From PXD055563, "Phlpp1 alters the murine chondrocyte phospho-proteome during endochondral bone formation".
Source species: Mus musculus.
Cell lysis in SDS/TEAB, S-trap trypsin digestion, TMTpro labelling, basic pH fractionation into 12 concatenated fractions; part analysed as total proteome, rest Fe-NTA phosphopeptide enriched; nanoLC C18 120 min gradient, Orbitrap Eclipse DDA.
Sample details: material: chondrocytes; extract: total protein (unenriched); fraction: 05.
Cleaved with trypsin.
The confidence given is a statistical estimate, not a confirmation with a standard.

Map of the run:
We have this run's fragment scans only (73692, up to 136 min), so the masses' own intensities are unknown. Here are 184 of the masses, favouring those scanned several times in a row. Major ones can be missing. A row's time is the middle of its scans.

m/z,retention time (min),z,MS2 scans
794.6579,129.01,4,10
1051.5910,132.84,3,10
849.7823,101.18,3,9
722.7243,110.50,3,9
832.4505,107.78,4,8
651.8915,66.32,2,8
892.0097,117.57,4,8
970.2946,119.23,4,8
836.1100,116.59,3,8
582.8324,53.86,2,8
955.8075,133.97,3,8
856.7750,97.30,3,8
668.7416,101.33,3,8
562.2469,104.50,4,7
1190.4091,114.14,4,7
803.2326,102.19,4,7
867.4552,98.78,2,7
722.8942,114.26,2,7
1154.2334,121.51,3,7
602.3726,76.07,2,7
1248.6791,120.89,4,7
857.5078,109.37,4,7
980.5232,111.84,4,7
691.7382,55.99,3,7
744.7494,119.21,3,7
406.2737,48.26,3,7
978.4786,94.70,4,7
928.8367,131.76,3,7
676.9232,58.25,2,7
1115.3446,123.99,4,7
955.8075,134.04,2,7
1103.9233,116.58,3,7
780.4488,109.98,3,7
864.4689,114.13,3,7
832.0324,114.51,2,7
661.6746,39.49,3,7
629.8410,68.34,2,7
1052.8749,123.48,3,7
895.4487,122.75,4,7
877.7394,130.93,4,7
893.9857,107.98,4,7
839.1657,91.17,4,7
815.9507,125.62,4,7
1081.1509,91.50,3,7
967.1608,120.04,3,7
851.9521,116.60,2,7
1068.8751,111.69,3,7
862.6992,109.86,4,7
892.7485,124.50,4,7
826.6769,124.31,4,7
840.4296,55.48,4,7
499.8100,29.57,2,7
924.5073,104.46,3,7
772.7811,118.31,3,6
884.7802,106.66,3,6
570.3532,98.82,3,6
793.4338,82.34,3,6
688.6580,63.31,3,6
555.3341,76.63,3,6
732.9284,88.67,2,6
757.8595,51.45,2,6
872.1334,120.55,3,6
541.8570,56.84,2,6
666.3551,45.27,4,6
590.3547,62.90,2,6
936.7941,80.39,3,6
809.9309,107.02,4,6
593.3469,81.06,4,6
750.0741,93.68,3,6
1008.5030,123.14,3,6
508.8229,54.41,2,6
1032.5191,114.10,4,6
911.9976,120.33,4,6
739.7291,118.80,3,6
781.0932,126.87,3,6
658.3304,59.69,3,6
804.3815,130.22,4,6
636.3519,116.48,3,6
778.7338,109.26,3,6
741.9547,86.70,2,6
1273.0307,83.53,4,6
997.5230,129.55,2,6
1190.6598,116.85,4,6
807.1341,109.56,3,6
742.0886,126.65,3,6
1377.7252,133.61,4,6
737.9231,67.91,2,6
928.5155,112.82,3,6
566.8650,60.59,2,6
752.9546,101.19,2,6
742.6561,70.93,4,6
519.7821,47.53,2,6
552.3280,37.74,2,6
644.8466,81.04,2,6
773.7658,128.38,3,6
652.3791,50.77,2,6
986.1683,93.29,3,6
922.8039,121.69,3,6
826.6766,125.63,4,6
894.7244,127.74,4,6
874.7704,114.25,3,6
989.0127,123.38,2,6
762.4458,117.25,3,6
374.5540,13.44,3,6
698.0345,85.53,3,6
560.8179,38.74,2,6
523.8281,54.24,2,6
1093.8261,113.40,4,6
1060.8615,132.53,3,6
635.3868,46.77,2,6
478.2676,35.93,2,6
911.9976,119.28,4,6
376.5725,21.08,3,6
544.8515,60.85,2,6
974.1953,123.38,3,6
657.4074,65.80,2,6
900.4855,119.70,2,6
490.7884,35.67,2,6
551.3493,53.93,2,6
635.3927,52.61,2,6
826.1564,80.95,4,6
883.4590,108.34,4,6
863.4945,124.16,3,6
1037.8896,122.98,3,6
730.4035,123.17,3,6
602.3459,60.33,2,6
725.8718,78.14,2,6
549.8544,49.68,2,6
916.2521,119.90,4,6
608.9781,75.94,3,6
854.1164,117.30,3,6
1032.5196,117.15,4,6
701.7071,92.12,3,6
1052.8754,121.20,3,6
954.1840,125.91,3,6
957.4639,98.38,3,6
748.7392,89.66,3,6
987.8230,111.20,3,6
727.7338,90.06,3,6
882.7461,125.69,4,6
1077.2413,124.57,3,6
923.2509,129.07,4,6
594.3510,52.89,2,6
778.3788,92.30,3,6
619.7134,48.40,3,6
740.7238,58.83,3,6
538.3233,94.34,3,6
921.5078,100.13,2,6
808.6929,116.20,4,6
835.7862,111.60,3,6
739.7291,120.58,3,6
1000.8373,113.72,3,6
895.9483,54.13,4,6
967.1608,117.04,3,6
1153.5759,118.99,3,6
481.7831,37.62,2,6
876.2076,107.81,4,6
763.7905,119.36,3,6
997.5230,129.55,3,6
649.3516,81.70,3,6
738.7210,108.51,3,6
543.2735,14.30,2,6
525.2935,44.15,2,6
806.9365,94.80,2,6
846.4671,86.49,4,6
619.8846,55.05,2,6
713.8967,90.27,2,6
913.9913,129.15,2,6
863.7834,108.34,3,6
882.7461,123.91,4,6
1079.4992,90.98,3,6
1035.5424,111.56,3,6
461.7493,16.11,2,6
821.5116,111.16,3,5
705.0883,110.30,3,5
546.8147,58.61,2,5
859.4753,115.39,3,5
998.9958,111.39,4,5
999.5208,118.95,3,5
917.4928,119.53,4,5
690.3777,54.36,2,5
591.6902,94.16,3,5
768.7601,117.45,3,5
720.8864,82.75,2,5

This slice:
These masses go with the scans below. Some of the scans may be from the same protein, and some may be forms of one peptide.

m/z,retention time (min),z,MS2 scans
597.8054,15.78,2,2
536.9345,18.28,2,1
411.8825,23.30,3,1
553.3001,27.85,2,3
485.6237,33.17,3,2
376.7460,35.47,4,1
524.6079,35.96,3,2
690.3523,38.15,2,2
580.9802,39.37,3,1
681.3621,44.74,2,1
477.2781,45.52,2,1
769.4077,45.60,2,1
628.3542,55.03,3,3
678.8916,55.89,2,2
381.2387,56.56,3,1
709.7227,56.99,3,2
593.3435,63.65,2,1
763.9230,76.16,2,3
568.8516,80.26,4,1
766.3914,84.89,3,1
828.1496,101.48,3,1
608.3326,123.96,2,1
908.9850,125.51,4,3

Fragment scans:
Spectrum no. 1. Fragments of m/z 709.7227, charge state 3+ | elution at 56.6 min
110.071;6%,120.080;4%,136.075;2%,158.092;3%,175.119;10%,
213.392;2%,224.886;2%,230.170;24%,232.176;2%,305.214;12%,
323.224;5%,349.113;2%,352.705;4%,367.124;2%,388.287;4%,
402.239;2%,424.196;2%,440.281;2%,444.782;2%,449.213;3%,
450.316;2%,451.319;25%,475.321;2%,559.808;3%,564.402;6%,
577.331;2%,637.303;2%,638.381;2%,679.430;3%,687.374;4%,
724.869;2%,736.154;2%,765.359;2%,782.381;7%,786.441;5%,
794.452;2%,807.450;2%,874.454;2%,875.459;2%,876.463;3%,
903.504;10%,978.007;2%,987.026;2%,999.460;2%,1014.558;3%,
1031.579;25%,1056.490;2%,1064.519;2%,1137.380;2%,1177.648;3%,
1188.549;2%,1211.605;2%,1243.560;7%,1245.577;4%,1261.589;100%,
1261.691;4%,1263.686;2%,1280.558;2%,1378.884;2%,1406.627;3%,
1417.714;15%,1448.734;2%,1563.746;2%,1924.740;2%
Proposed peptide: [TMTpro]-RGGEVLDSSQDDIK[TMTpro]
Match confidence: very strong
Competing matches: none close
Peak identities: 305.21 intact tag, 352.71 b4++, 402.24 b5++, 451.32 y1, 559.81 b8++, 564.40 y2, 679.43 y3, 687.37 b4-NH3, 724.87 b11++, 782.38 b12++, 786.44 b5-NH3, 794.45 y4, 1014.56 b7-NH3, 1031.58 b7, 1211.61 y8, 1448.73 b11, 1563.75 b12

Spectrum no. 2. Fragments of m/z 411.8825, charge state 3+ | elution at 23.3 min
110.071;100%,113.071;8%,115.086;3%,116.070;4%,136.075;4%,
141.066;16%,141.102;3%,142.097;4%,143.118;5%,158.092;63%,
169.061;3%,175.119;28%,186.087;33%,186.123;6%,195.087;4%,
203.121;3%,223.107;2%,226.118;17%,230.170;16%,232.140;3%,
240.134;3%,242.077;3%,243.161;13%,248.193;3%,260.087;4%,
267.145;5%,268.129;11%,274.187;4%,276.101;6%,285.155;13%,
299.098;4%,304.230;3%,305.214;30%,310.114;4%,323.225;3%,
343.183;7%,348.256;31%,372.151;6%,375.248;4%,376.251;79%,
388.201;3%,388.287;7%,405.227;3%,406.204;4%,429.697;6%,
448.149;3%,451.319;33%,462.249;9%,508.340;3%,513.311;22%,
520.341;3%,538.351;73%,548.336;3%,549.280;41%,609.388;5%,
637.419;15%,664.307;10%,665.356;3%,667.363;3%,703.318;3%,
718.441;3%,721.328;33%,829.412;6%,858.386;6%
Proposed peptide: [TMTpro]-AHGN[Deamidated]SGMVR
Match confidence: very strong
Competing matches: none close
Peak identities: 110.07 H immonium, 158.09 y1-NH3, 175.12 y1, 195.09 internal HG, 242.08 internal GN[Deamidated]S-H2O, 260.09 internal GN[Deamidated]S, 274.19 y2, 276.10 internal SGM, 305.21 intact tag, 310.11 internal HGN[Deamidated], 343.18 b4++, 348.26 a1, 376.25 b1, 388.20 y3-NH3, 405.23 y3, 406.20 precursor-NH3+++, 429.70 y8++, 462.25 y4, 513.31 b2, 549.28 y5, 664.31 y6, 703.32 y7-H2O, 721.33 y7, 829.41 b6, 858.39 y8

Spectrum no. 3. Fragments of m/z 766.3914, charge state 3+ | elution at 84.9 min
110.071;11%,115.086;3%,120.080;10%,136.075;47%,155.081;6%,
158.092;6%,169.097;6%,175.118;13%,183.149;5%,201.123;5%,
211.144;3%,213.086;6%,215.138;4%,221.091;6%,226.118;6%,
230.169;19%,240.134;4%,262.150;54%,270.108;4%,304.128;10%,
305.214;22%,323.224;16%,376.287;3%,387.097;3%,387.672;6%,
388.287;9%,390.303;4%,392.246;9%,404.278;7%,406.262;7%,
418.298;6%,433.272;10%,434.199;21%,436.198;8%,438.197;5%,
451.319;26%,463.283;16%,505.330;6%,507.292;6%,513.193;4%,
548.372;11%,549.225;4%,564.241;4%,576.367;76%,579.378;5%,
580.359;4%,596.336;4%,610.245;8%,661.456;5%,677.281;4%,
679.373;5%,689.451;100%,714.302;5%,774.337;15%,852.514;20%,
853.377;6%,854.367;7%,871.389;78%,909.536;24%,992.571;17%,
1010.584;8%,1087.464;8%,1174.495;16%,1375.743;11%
Proposed peptide: [TMTpro]-SALLYGTLSSEPPQDGDSR
Match confidence: very strong
Competing matches: none close
Peak identities: 136.08 Y immonium, 158.09 y1-NH3, 175.12 y1, 201.12 internal LS, 215.14 internal TL, 221.09 internal YG, 226.12 internal PQ, 262.15 y2, 305.21 intact tag, 387.67 y7++, 392.25 b1, 434.20 y4, 436.20 y8++, 438.20 internal PPQD, 463.28 b2, 513.19 internal PQDGD, 548.37 a3, 549.23 y5, 576.37 b3, 610.25 internal PPQDGD, 661.46 a4, 677.28 y6, 689.45 b4, 774.34 y7, 852.51 b5, 853.38 y8-H2O, 854.37 y8-NH3, 871.39 y8, 909.54 b6, 992.57 b7-H2O, 1010.58 b7, 1087.46 y10, 1174.50 y11

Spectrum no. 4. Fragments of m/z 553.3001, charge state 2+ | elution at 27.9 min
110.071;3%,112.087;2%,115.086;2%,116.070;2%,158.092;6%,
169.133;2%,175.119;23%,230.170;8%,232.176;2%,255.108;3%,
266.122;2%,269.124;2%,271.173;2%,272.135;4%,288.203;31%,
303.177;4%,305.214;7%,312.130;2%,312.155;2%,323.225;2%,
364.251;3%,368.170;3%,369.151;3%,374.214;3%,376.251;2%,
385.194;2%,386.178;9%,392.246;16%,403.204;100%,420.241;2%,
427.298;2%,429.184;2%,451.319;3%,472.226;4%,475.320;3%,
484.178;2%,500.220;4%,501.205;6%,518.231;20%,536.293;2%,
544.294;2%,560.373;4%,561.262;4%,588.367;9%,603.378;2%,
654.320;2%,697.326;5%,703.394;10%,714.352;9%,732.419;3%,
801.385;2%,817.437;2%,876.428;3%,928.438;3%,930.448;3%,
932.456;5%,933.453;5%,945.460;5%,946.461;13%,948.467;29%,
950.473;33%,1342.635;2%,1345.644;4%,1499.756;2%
Proposed peptide: [TMTpro]-SPVN[Deamidated]GGNR
Match confidence: very strong
Competing matches: none close
Peak identities: 112.09 R-NH3 immonium, 158.09 y1-NH3, 175.12 y1, 272.14 y2-NH3, 305.21 intact tag, 312.16 internal PVN[Deamidated], 364.25 a1, 385.19 y4-H2O, 386.18 y4-NH3, 392.25 b1, 403.20 y4, 501.21 y5-NH3, 518.23 y5, 544.29 precursor-H2O++, 560.37 a3, 588.37 b3, 697.33 y7-NH3, 703.39 b4, 714.35 y7, 817.44 b6

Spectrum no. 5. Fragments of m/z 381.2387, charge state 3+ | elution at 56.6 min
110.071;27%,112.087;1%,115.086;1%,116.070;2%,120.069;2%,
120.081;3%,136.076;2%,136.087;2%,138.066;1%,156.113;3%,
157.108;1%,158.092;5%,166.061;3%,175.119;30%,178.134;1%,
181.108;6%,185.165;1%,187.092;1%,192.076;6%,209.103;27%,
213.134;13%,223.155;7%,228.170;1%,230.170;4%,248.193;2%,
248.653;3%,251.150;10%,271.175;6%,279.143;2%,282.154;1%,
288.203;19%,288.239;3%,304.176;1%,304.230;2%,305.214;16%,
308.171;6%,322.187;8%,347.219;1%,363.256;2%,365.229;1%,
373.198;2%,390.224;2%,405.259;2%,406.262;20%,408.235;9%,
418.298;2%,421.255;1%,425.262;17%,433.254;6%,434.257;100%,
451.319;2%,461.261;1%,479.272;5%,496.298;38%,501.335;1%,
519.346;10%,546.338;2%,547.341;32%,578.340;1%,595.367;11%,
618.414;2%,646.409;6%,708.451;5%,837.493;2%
Proposed peptide: [TMTpro]-EIVAHLR
Match confidence: moderate
Competing matches: [TMTpro]-ELVAHLR [very weak]
Peak identities under the best match: 110.07 H immonium, 112.09 R-NH3 immonium, 157.11 y1-H2O, 158.09 y1-NH3, 175.12 y1, 181.11 internal AH-CO, 209.10 internal AH, 213.13 y3++, 223.16 internal HL-CO, 248.65 y4++, 251.15 internal HL, 271.18 y2-NH3, 288.20 y2, 305.21 intact tag, 308.17 internal VAH, 322.19 internal AHL, 406.26 a1, 408.24 y3-NH3, 421.26 internal IVAH, 425.26 y3, 434.26 b1, 479.27 y4-NH3, 496.30 y4, 519.35 a2, 547.34 b2, 578.34 y5-NH3, 595.37 y5, 618.41 a3, 646.41 b3, 708.45 y6

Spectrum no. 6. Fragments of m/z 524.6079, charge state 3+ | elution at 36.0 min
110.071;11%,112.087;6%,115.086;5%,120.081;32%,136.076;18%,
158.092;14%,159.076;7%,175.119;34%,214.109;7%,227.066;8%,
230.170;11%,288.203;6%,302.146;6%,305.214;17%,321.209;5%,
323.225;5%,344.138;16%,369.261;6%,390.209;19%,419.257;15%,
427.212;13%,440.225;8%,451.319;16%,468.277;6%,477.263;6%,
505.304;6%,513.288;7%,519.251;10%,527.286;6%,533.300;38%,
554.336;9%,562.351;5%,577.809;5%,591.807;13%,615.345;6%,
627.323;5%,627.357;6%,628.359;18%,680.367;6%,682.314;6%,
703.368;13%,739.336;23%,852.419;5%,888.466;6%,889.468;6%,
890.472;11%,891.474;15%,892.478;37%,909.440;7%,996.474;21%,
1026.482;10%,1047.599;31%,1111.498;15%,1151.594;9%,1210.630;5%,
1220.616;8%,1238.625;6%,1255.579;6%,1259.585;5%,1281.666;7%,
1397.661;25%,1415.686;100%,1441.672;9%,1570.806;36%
Proposed peptide: [TMTpro]-RDSGLGYEASGR
Match confidence: very strong
Competing matches: none close
Peak identities: 112.09 R-NH3 immonium, 136.08 Y immonium, 158.09 y1-NH3, 175.12 y1, 302.15 y3-NH3, 305.21 intact tag, 390.21 y4, 519.25 y5, 527.29 b7++, 591.81 b8++, 627.32 b9++, 682.31 y6, 703.37 b4-NH3, 739.34 y7, 852.42 y8, 909.44 y9, 996.47 y10, 1111.50 y11

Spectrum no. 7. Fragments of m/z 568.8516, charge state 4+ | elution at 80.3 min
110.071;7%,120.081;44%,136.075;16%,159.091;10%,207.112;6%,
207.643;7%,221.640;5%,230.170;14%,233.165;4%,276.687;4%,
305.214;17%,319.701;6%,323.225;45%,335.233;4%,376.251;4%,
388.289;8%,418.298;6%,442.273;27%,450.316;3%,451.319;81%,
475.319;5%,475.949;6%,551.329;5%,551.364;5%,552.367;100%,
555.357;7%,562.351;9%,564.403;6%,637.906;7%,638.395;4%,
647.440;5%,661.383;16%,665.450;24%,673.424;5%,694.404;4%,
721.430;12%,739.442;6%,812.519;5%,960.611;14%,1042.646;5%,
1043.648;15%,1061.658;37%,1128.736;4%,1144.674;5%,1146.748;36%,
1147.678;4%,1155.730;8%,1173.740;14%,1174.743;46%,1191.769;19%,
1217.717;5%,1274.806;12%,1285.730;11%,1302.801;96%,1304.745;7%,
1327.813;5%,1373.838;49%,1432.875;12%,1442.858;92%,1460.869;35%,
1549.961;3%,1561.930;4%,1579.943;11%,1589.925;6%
Proposed peptide: not identified

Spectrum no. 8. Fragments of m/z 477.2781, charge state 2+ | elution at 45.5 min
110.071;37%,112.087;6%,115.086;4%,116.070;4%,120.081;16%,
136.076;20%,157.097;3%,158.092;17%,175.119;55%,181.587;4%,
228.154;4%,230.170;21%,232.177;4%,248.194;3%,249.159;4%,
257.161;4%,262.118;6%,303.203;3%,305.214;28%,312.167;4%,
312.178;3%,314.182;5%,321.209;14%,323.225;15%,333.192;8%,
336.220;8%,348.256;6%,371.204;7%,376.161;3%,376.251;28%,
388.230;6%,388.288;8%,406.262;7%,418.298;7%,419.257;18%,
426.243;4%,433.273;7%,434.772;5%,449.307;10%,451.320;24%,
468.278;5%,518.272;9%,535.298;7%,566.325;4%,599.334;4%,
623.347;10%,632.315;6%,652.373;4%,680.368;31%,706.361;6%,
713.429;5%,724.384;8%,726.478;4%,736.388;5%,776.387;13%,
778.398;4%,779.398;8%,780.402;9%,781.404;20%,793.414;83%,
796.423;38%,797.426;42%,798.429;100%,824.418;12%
Proposed peptide: [TMTpro]-GGFGGVR
Match confidence: strong
Competing matches: none close
Peak identities: 112.09 R-NH3 immonium, 120.08 F immonium, 158.09 y1-NH3, 175.12 y1, 257.16 y2-NH3, 262.12 internal GFG, 305.21 intact tag, 314.18 y3-NH3, 371.20 y4-NH3, 388.23 y4, 419.26 b2, 518.27 y5-NH3, 535.30 y5, 566.33 b3, 623.35 b4, 652.37 a5, 680.37 b5

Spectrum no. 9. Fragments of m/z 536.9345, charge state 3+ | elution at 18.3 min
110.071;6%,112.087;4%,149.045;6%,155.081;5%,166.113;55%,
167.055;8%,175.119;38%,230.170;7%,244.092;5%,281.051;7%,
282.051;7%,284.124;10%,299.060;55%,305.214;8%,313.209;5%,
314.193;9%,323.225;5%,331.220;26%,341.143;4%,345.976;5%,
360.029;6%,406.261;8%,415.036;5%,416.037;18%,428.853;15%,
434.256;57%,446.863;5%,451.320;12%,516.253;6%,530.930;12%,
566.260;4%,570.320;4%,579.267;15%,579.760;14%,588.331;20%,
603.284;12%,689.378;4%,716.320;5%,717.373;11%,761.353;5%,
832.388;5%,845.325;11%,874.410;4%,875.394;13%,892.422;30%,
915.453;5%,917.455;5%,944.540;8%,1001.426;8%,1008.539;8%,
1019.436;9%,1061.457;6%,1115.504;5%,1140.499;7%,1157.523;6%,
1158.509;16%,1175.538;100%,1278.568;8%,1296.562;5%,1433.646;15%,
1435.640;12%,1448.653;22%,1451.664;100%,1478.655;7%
Proposed peptide: [TMTpro]-EPGEGGGTSSDRR
Match confidence: strong
Competing matches: none close
Peak identities: 112.09 R-NH3 immonium, 155.08 internal PG, 166.11 y2++, 175.12 y1, 244.09 internal GEG, 284.12 internal PGE, 305.21 intact tag, 313.21 y2-H2O, 314.19 y2-NH3, 331.22 y2, 341.14 internal PGEG, 406.26 a1, 434.26 b1, 516.25 y4-NH3, 530.93 precursor-H2O+++, 570.32 b3-H2O, 579.27 y12-H2O++, 579.76 y12-NH3++, 588.33 b3, 603.28 y5-NH3, 689.38 a4, 717.37 b4, 761.35 y7-NH3, 874.41 y9-H2O, 875.39 y9-NH3, 892.42 y9, 1061.46 y11-NH3, 1157.52 y12-H2O, 1158.51 y12-NH3, 1175.54 y12, 1278.57 b11

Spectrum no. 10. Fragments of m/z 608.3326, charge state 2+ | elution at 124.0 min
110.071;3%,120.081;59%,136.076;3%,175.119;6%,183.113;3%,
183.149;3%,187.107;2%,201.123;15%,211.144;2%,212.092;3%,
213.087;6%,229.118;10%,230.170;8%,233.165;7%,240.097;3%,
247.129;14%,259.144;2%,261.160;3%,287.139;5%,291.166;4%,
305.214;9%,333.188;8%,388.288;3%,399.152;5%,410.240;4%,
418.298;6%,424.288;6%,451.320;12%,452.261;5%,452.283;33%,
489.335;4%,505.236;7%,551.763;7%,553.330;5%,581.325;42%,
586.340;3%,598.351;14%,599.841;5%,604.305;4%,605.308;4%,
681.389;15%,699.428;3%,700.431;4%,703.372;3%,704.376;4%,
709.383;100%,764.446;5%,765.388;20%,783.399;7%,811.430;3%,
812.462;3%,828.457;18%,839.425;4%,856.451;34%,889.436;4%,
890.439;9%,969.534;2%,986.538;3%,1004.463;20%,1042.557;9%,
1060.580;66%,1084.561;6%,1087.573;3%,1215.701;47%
Proposed peptide: [TMTpro]-FEQFLDI
Match confidence: very strong
Competing matches: none close
Peak identities: 120.08 F immonium, 229.12 y2-H2O, 233.17 internal FL-CO, 247.13 y2, 261.16 internal FL, 305.21 intact tag, 424.29 a1, 452.28 b1, 553.33 a2, 581.33 b2, 681.39 a3, 709.38 b3, 828.46 a4, 839.43 b4-NH3, 856.45 b4, 969.53 b5, 1084.56 b6

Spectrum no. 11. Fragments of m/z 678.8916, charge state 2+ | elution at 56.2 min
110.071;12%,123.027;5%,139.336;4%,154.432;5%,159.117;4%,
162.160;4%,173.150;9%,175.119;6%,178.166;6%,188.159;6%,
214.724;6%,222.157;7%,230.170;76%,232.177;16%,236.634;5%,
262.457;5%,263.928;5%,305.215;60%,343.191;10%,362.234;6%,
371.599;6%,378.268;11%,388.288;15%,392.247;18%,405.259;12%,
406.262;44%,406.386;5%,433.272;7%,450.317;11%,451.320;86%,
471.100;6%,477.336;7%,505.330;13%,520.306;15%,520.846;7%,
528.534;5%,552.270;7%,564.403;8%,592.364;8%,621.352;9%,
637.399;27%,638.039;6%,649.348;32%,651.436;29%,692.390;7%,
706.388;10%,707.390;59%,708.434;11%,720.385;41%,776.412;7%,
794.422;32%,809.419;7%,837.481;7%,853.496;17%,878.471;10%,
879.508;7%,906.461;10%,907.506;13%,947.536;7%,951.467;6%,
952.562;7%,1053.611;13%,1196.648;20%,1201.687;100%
Proposed peptide: [TMTpro]-GADTAWK[TMTpro]
Match confidence: strong
Competing matches: none close
Peak identities: 305.22 intact tag, 362.23 b1, 433.27 b2, 451.32 y1, 520.31 a3, 621.35 a4, 637.40 y2, 649.35 b4, 692.39 a5, 708.43 y3, 720.39 b5, 878.47 a6, 906.46 b6
Another precursor seems to contribute: [TMTpro]-TVSDSIK[TMTpro] (2+, m/z 679.41): 505.33 b2, 564.40 y2, 592.36 b3, 651.44 y3, 707.39 b4, 794.42 b5, 853.50 y5, 907.51 b6, 952.56 y6

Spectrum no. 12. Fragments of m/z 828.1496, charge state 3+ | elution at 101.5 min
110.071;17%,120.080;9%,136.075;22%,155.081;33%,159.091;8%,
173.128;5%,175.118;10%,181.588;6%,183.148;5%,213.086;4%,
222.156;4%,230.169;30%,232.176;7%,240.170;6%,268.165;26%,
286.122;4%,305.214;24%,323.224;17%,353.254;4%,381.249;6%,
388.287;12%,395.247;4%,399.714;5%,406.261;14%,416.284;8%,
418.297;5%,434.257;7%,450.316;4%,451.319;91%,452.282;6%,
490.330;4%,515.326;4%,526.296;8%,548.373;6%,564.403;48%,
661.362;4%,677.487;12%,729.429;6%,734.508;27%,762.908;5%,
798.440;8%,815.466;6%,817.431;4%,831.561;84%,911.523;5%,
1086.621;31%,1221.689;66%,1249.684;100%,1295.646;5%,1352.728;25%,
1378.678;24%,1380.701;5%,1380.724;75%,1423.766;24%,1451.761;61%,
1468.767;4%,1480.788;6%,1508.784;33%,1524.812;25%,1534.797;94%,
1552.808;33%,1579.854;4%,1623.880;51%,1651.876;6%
Proposed peptide: [TMTpro]-ARPGEITGYMATVPGLLK[TMTpro]
Match confidence: very strong
Competing matches: none close
Peak identities: 136.08 Y immonium, 155.08 internal PG, 268.17 internal PGL, 305.21 intact tag, 381.25 internal PGLL, 416.28 y5++, 451.32 y1, 515.33 b2-NH3, 564.40 y2, 677.49 y3, 734.51 y4, 798.44 b5-NH3, 815.47 b5, 817.43 b13-H2O++, 831.56 y5, 911.52 b6-NH3, 1086.62 b8, 1221.69 a9, 1249.68 b9, 1352.73 a10, 1380.72 b10, 1423.77 a11, 1451.76 b11, 1524.81 a12, 1534.80 b12-H2O, 1552.81 b12, 1623.88 a13, 1651.88 b13

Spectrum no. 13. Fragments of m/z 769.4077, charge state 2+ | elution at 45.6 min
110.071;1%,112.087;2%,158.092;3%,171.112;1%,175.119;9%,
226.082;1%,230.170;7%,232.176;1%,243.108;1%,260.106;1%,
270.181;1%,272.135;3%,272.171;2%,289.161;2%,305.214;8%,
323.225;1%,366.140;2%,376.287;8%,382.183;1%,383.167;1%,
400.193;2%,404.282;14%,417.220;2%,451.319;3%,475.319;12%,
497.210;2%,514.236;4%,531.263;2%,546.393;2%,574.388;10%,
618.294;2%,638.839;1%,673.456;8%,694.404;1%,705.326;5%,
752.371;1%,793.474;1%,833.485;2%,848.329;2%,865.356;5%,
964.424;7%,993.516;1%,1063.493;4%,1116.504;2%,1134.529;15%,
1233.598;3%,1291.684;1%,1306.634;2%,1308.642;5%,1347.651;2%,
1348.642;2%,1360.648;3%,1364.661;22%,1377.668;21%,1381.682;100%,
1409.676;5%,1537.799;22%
Proposed peptide: [TMTpro]-VAVVC[Carbamidomethyl]SSNQNR
Match confidence: very strong
Competing matches: none close
Peak identities: 112.09 R-NH3 immonium, 158.09 y1-NH3, 175.12 y1, 270.18 internal AVV, 272.14 y2-NH3, 289.16 y2, 305.21 intact tag, 376.29 a1, 400.19 y3-NH3, 404.28 b1, 417.22 y3, 475.32 b2, 514.24 y4-NH3, 531.26 y4, 546.39 a3, 574.39 b3, 618.29 y5, 673.46 b4, 705.33 y6, 833.49 b5, 848.33 y7-NH3, 865.36 y7, 964.42 y8, 1063.49 y9, 1134.53 y10, 1537.80 precursor

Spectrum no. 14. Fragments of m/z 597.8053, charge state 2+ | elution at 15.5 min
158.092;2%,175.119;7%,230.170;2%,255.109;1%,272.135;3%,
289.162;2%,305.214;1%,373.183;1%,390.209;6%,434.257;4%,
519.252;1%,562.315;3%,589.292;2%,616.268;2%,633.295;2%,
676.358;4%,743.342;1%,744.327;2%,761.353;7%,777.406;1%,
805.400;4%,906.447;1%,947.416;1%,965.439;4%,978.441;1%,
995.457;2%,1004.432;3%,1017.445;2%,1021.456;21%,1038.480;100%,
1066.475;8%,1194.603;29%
Proposed peptide: [TMTpro]-EQNETNR
Match confidence: very strong
Competing matches: none close
Peak identities: 158.09 y1-NH3, 175.12 y1, 272.14 y2-NH3, 289.16 y2, 305.21 intact tag, 373.18 y3-NH3, 390.21 y3, 434.26 b1, 519.25 y4, 562.32 b2, 589.29 precursor-NH3++, 616.27 y5-NH3, 633.30 y5, 676.36 b3, 743.34 y6-H2O, 744.33 y6-NH3, 761.35 y6, 777.41 a4, 805.40 b4, 906.45 b5, 1194.60 precursor

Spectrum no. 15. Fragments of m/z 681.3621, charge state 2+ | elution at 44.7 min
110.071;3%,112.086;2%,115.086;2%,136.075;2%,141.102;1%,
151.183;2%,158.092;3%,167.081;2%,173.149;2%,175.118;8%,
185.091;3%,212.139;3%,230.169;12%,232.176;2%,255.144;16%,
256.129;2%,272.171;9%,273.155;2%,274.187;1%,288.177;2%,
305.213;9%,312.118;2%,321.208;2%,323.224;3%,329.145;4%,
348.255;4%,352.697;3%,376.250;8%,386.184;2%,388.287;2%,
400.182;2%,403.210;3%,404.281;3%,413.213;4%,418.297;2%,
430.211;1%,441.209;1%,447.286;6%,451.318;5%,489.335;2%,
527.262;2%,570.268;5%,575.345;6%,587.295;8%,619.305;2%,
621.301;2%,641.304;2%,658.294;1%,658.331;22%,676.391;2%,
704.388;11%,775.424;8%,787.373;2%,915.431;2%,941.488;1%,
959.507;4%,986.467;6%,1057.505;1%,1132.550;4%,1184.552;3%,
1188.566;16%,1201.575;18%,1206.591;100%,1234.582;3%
Proposed peptide: [TMTpro]-AAQEAPSMPR
Match confidence: very strong
Competing matches: none close
Peak identities: 112.09 R-NH3 immonium, 158.09 y1-NH3, 175.12 y1, 255.14 y2-NH3, 256.13 internal APS, 272.17 y2, 305.21 intact tag, 329.15 internal AQE, 348.26 a1, 376.25 b1, 386.18 y3-NH3, 400.18 internal AQEA, 403.21 y3, 447.29 b2, 570.27 y5-NH3, 575.35 b3, 587.30 y5, 641.30 y6-NH3, 658.33 y6, 676.39 a4, 704.39 b4, 775.42 b5, 787.37 y7, 915.43 y8, 959.51 b7, 986.47 y9

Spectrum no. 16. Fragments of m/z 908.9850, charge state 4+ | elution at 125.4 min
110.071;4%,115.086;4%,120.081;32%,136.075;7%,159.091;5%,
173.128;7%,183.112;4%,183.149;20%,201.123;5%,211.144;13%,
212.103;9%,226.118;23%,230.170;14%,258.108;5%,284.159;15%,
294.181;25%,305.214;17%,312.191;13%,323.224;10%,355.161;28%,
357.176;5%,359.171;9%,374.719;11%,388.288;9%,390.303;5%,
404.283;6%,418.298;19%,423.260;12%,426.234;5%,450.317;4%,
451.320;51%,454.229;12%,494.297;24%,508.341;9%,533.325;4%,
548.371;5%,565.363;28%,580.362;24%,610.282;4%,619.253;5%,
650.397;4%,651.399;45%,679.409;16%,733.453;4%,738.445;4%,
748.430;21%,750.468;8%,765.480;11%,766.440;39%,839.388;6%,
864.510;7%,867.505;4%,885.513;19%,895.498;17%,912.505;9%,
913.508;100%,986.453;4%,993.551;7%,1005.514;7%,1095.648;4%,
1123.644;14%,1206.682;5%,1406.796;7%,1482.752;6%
Proposed peptide: none found

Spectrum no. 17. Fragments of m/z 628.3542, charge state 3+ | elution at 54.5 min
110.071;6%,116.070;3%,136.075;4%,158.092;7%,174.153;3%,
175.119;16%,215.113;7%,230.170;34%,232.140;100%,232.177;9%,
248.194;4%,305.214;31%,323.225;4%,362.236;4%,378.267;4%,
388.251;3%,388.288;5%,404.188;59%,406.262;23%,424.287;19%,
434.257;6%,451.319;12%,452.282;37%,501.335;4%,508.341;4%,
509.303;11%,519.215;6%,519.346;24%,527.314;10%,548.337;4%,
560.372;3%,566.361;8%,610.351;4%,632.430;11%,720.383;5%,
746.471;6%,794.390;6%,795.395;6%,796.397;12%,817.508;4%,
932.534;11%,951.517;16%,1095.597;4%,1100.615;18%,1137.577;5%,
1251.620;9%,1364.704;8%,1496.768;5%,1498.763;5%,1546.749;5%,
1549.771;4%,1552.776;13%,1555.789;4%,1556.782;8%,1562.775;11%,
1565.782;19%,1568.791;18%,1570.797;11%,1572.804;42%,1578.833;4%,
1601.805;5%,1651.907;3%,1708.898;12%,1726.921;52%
Proposed peptide: [TMTpro]-TIINADK[TMTpro]DGDGR
Match confidence: very strong
Competing matches: none close
Peak identities: 158.09 y1-NH3, 175.12 y1, 215.11 y2-NH3, 232.14 y2, 305.21 intact tag, 378.27 a1, 404.19 y4, 406.26 b1, 501.34 b2-H2O, 519.22 y5, 519.35 b2, 632.43 b3, 720.38 internal DK[TMTpro]DG, 746.47 b4, 817.51 b5, 932.53 b6, 951.52 y6, 1137.58 y8, 1251.62 y9, 1364.70 y10, 1651.91 b10

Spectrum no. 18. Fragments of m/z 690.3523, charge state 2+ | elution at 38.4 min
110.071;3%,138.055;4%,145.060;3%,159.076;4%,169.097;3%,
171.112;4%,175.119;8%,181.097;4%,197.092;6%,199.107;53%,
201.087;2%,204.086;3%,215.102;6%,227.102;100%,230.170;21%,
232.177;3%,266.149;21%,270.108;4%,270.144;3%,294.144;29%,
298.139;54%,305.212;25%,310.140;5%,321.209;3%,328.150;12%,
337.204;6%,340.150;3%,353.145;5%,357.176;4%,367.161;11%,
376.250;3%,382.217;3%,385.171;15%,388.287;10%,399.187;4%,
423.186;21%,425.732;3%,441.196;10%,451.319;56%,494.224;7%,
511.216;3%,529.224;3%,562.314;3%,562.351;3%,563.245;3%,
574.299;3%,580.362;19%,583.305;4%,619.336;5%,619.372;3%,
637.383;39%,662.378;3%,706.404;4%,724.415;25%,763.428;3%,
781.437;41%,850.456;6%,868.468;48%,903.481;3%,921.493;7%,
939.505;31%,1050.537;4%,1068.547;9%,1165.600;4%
Proposed peptide: [Acetyl]-ATPEASGSGEK[TMTpro]
Match confidence: very strong
Competing matches: none close
Peak identities: 145.06 internal SG, 159.08 internal AS, 171.11 internal TP-CO, 181.10 internal TP-H2O, 197.09 b2-H2O, 199.11 internal TP, 201.09 internal EA, 215.10 b2, 227.10 internal PE, 294.14 b3-H2O, 298.14 internal PEA, 305.21 intact tag, 310.14 internal TPE-H2O, 328.15 internal TPE, 382.22 y5-H2O++, 385.17 internal PEAS, 399.19 internal TPEA, 423.19 b4-H2O, 425.73 y6-H2O++, 441.20 b4, 451.32 y1, 494.22 b5-H2O, 529.22 internal PEASGS, 562.35 y2-H2O, 574.30 y9-H2O++, 580.36 y2, 583.31 y9++, 619.37 y3-H2O, 637.38 y3, 706.40 y4-H2O, 724.42 y4, 763.43 y5-H2O, 781.44 y5, 850.46 y6-H2O, 868.47 y6, 921.49 y7-H2O, 939.51 y7, 1050.54 y8-H2O, 1068.55 y8, 1165.60 y9

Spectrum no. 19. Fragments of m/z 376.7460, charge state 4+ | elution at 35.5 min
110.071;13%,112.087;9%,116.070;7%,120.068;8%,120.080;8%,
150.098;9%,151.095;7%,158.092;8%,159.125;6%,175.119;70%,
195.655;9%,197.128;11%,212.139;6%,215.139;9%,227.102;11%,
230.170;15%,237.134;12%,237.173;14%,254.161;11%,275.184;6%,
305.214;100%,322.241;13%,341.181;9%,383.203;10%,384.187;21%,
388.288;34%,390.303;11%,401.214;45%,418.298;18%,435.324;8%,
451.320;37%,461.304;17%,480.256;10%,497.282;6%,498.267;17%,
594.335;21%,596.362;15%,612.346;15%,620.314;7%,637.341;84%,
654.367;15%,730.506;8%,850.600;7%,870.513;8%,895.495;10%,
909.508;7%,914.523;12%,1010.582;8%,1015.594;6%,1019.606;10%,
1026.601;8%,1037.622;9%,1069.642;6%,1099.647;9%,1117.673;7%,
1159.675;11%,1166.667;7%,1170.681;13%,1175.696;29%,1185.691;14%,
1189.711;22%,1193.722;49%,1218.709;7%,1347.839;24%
Proposed peptide: [TMTpro]-IK[TMTpro]PRPER
Match confidence: strong
Competing matches: none close
Peak identities: 112.09 R-NH3 immonium, 158.09 y1-NH3, 175.12 y1, 305.21 intact tag, 383.20 y3-H2O, 384.19 y3-NH3, 390.30 a1, 401.21 y3, 418.30 b1, 480.26 internal PRPE, 637.34 y5-NH3, 654.37 y5, 850.60 b2, 1069.64 y6-NH3

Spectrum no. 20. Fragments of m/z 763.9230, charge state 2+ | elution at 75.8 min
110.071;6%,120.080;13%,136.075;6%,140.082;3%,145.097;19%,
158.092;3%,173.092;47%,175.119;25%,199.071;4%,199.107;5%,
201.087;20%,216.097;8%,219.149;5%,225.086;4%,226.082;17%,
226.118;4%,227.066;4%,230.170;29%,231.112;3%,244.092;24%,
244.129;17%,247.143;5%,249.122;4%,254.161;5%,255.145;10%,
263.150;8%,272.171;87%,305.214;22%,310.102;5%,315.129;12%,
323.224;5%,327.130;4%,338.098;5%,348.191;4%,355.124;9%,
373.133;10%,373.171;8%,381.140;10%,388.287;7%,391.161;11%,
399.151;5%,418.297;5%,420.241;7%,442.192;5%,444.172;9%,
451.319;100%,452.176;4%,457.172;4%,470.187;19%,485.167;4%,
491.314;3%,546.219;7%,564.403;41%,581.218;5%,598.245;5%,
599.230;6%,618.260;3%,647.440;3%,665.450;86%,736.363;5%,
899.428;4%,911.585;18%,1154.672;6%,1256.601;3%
Proposed peptide: TAAENEFVTLK[TMTpro]
Match confidence: very strong
Competing matches: none close
Peak identities: 120.08 F immonium, 145.10 a2, 173.09 b2, 201.09 internal AE, 216.10 internal EN-CO, 219.15 internal FV-CO, 226.08 internal EN-H2O, 226.12 b3-H2O, 244.09 internal EN, 244.13 b3, 247.14 internal FV, 305.21 intact tag, 315.13 internal AEN, 348.19 internal FVT, 355.12 internal ENE-H2O, 373.13 internal ENE, 373.17 b4, 391.16 internal NEF, 444.17 internal AENE, 451.32 y1, 470.19 b5-NH3, 564.40 y2, 598.25 b6-H2O, 599.23 b6-NH3, 647.44 y3-H2O, 665.45 y3, 911.59 y5, 1154.67 y7

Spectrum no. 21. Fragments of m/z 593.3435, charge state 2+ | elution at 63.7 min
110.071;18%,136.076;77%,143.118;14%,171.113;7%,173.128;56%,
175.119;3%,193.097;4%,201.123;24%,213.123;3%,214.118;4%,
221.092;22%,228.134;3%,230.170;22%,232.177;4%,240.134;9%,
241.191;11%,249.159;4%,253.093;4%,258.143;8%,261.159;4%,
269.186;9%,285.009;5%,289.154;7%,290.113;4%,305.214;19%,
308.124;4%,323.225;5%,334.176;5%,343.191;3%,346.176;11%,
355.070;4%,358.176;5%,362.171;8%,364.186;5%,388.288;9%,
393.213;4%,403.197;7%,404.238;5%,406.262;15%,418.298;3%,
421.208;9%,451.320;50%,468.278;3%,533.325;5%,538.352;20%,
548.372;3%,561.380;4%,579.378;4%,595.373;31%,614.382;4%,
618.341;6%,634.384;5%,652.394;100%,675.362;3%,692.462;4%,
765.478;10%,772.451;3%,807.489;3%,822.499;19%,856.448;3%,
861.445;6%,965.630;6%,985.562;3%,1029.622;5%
Proposed peptide: SLYGLGGSK[TMTpro]
Match confidence: very strong
Competing matches: none close
Peak identities: 136.08 Y immonium, 143.12 internal GL-CO, 171.11 internal GL, 173.13 a2, 193.10 internal YG-CO, 201.12 b2, 221.09 internal YG, 228.13 internal GLG, 305.21 intact tag, 334.18 internal LYG, 346.18 b3-H2O, 364.19 b3, 393.21 a4, 403.20 b4-H2O, 421.21 b4, 451.32 y1, 538.35 y2, 595.37 y3, 634.38 y4-H2O, 652.39 y4, 765.48 y5, 822.50 y6, 985.56 y7

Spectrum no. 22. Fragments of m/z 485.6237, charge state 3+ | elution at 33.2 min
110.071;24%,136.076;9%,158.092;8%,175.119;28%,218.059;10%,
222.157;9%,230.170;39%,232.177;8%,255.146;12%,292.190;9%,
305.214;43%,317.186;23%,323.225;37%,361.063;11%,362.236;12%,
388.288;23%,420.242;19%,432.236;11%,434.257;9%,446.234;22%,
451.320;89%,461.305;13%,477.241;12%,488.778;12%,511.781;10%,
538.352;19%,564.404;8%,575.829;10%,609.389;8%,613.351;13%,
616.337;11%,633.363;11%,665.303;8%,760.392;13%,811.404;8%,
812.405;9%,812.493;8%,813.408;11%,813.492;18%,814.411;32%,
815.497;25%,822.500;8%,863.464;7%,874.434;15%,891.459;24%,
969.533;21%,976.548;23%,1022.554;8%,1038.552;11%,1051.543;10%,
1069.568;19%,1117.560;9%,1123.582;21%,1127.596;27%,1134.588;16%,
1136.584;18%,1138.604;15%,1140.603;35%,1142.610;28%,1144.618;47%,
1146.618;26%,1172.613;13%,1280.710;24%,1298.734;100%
Proposed peptide: [TMTpro]-RGDSGNIK[TMTpro]
Match confidence: strong
Competing matches: none close
Peak identities: 305.21 intact tag, 317.19 b3++, 446.23 b6++, 451.32 y1, 564.40 y2, 616.34 b3-NH3, 633.36 b3, 760.39 b5-NH3, 822.50 y5, 863.46 a6, 874.43 b6-NH3, 891.46 b6

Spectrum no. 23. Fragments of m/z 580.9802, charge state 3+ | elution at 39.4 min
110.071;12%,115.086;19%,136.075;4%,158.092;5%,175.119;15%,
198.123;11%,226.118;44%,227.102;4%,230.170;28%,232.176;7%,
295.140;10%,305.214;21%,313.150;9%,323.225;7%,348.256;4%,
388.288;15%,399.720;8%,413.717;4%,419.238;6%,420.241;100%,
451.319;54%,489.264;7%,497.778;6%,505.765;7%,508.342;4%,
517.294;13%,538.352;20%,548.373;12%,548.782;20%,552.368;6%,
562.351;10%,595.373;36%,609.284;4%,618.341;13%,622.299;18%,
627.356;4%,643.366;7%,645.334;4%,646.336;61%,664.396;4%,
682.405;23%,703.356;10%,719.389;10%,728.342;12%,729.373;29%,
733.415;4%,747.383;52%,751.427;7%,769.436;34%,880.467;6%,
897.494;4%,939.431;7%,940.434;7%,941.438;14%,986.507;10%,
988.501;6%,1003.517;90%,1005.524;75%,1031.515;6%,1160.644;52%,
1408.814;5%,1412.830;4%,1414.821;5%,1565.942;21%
Proposed peptide: [TMTpro]-DPETPQSSGSK[TMTpro]
Match confidence: very strong
Competing matches: none close
Peak identities: 198.12 internal PQ-CO, 226.12 internal PQ, 227.10 internal PE, 295.14 internal PQS-H2O, 305.21 intact tag, 313.15 internal PQS, 420.24 b1, 451.32 y1, 489.26 y7-NH3++, 497.78 y7++, 517.29 b2, 538.35 y2, 595.37 y3, 618.34 a3, 646.34 b3, 664.40 y4-H2O, 682.41 y4, 719.39 a4, 729.37 b4-H2O, 747.38 b4, 751.43 y5-H2O, 769.44 y5, 880.47 y6-NH3, 897.49 y6

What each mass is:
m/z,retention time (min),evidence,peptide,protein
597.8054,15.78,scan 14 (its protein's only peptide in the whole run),[TMTpro]-EQNETNR,Mtrr (rests on one peptide)
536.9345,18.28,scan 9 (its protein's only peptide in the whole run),[TMTpro]-EPGEGGGTSSDRR,Rab11fip1 (rests on one peptide)
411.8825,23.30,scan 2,[TMTpro]-AHGN[Deamidated]SGMVR,Rpl35a
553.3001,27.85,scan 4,[TMTpro]-SPVN[Deamidated]GGNR,Limd1
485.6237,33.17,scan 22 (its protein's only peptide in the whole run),[TMTpro]-RGDSGNIK[TMTpro],Rsrc1 (rests on one peptide)
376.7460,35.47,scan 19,[TMTpro]-IK[TMTpro]PRPER,Ssu72
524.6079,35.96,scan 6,[TMTpro]-RDSGLGYEASGR,Limd1
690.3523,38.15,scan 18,[Acetyl]-ATPEASGSGEK[TMTpro],Cyb5b
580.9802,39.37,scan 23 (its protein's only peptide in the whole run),[TMTpro]-DPETPQSSGSK[TMTpro],Cdca3 (rests on one peptide)
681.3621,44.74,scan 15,[TMTpro]-AAQEAPSMPR,Ado
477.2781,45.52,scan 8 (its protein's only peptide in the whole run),[TMTpro]-GGFGGVR,Spata17 (rests on one peptide)
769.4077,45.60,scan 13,[TMTpro]-VAVVC[Carbamidomethyl]SSNQNR,Ssu72
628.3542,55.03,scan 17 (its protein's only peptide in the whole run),[TMTpro]-TIINADK[TMTpro]DGDGR,Ppp3r1 (rests on one peptide)
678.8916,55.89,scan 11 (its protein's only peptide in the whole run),[TMTpro]-GADTAWK[TMTpro],Mrpl58 (rests on one peptide)
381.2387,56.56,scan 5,[TMTpro]-EIVAHLR (I or L uncertain),Ndufaf1 (or a close relative)
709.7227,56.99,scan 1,[TMTpro]-RGGEVLDSSQDDIK[TMTpro],Clpx
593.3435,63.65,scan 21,SLYGLGGSK[TMTpro],"KRT6A of Homo sapiens (or a close relative), a contaminant"
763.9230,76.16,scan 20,TAAENEFVTLK[TMTpro],"KRT6A of Homo sapiens (or a close relative), a contaminant"
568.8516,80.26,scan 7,unlabelled,-
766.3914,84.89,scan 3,[TMTpro]-SALLYGTLSSEPPQDGDSR,Ndufaf1
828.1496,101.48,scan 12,[TMTpro]-ARPGEITGYMATVPGLLK[TMTpro],Myadm
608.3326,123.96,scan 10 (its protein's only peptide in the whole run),[TMTpro]-FEQFLDI,Prkcd (rests on one peptide)
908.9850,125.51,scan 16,unlabelled,-

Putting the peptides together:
- Scans 3 and 5: 2 peptides of Complex I intermediate-associated protein 30, mitochondrial (Ndufaf1, Q9CWX2). These scans cover residues 101-107 and 161-179 of its 328 residues. 1 of the peptides could also come from a close relative.
- Scans 4 and 6: 2 peptides of LIM domain-containing protein 1 (Limd1, Q9QXD8). These scans cover residues 77-84 and 306-317 of its 668 residues.
- Scans 13 and 19: 2 peptides of RNA polymerase II subunit A C-terminal domain phosphatase SSU72 (Ssu72, Q9CY97). These scans cover residues 8-18 and 91-97 of its 194 residues.
- Scans 20 and 21: 2 peptides of Keratin, type II cytoskeletal 6A (KRT6A, P02538, Homo sapiens), a common contaminant. These scans cover residues 60-68 and 261-271 of its 564 residues.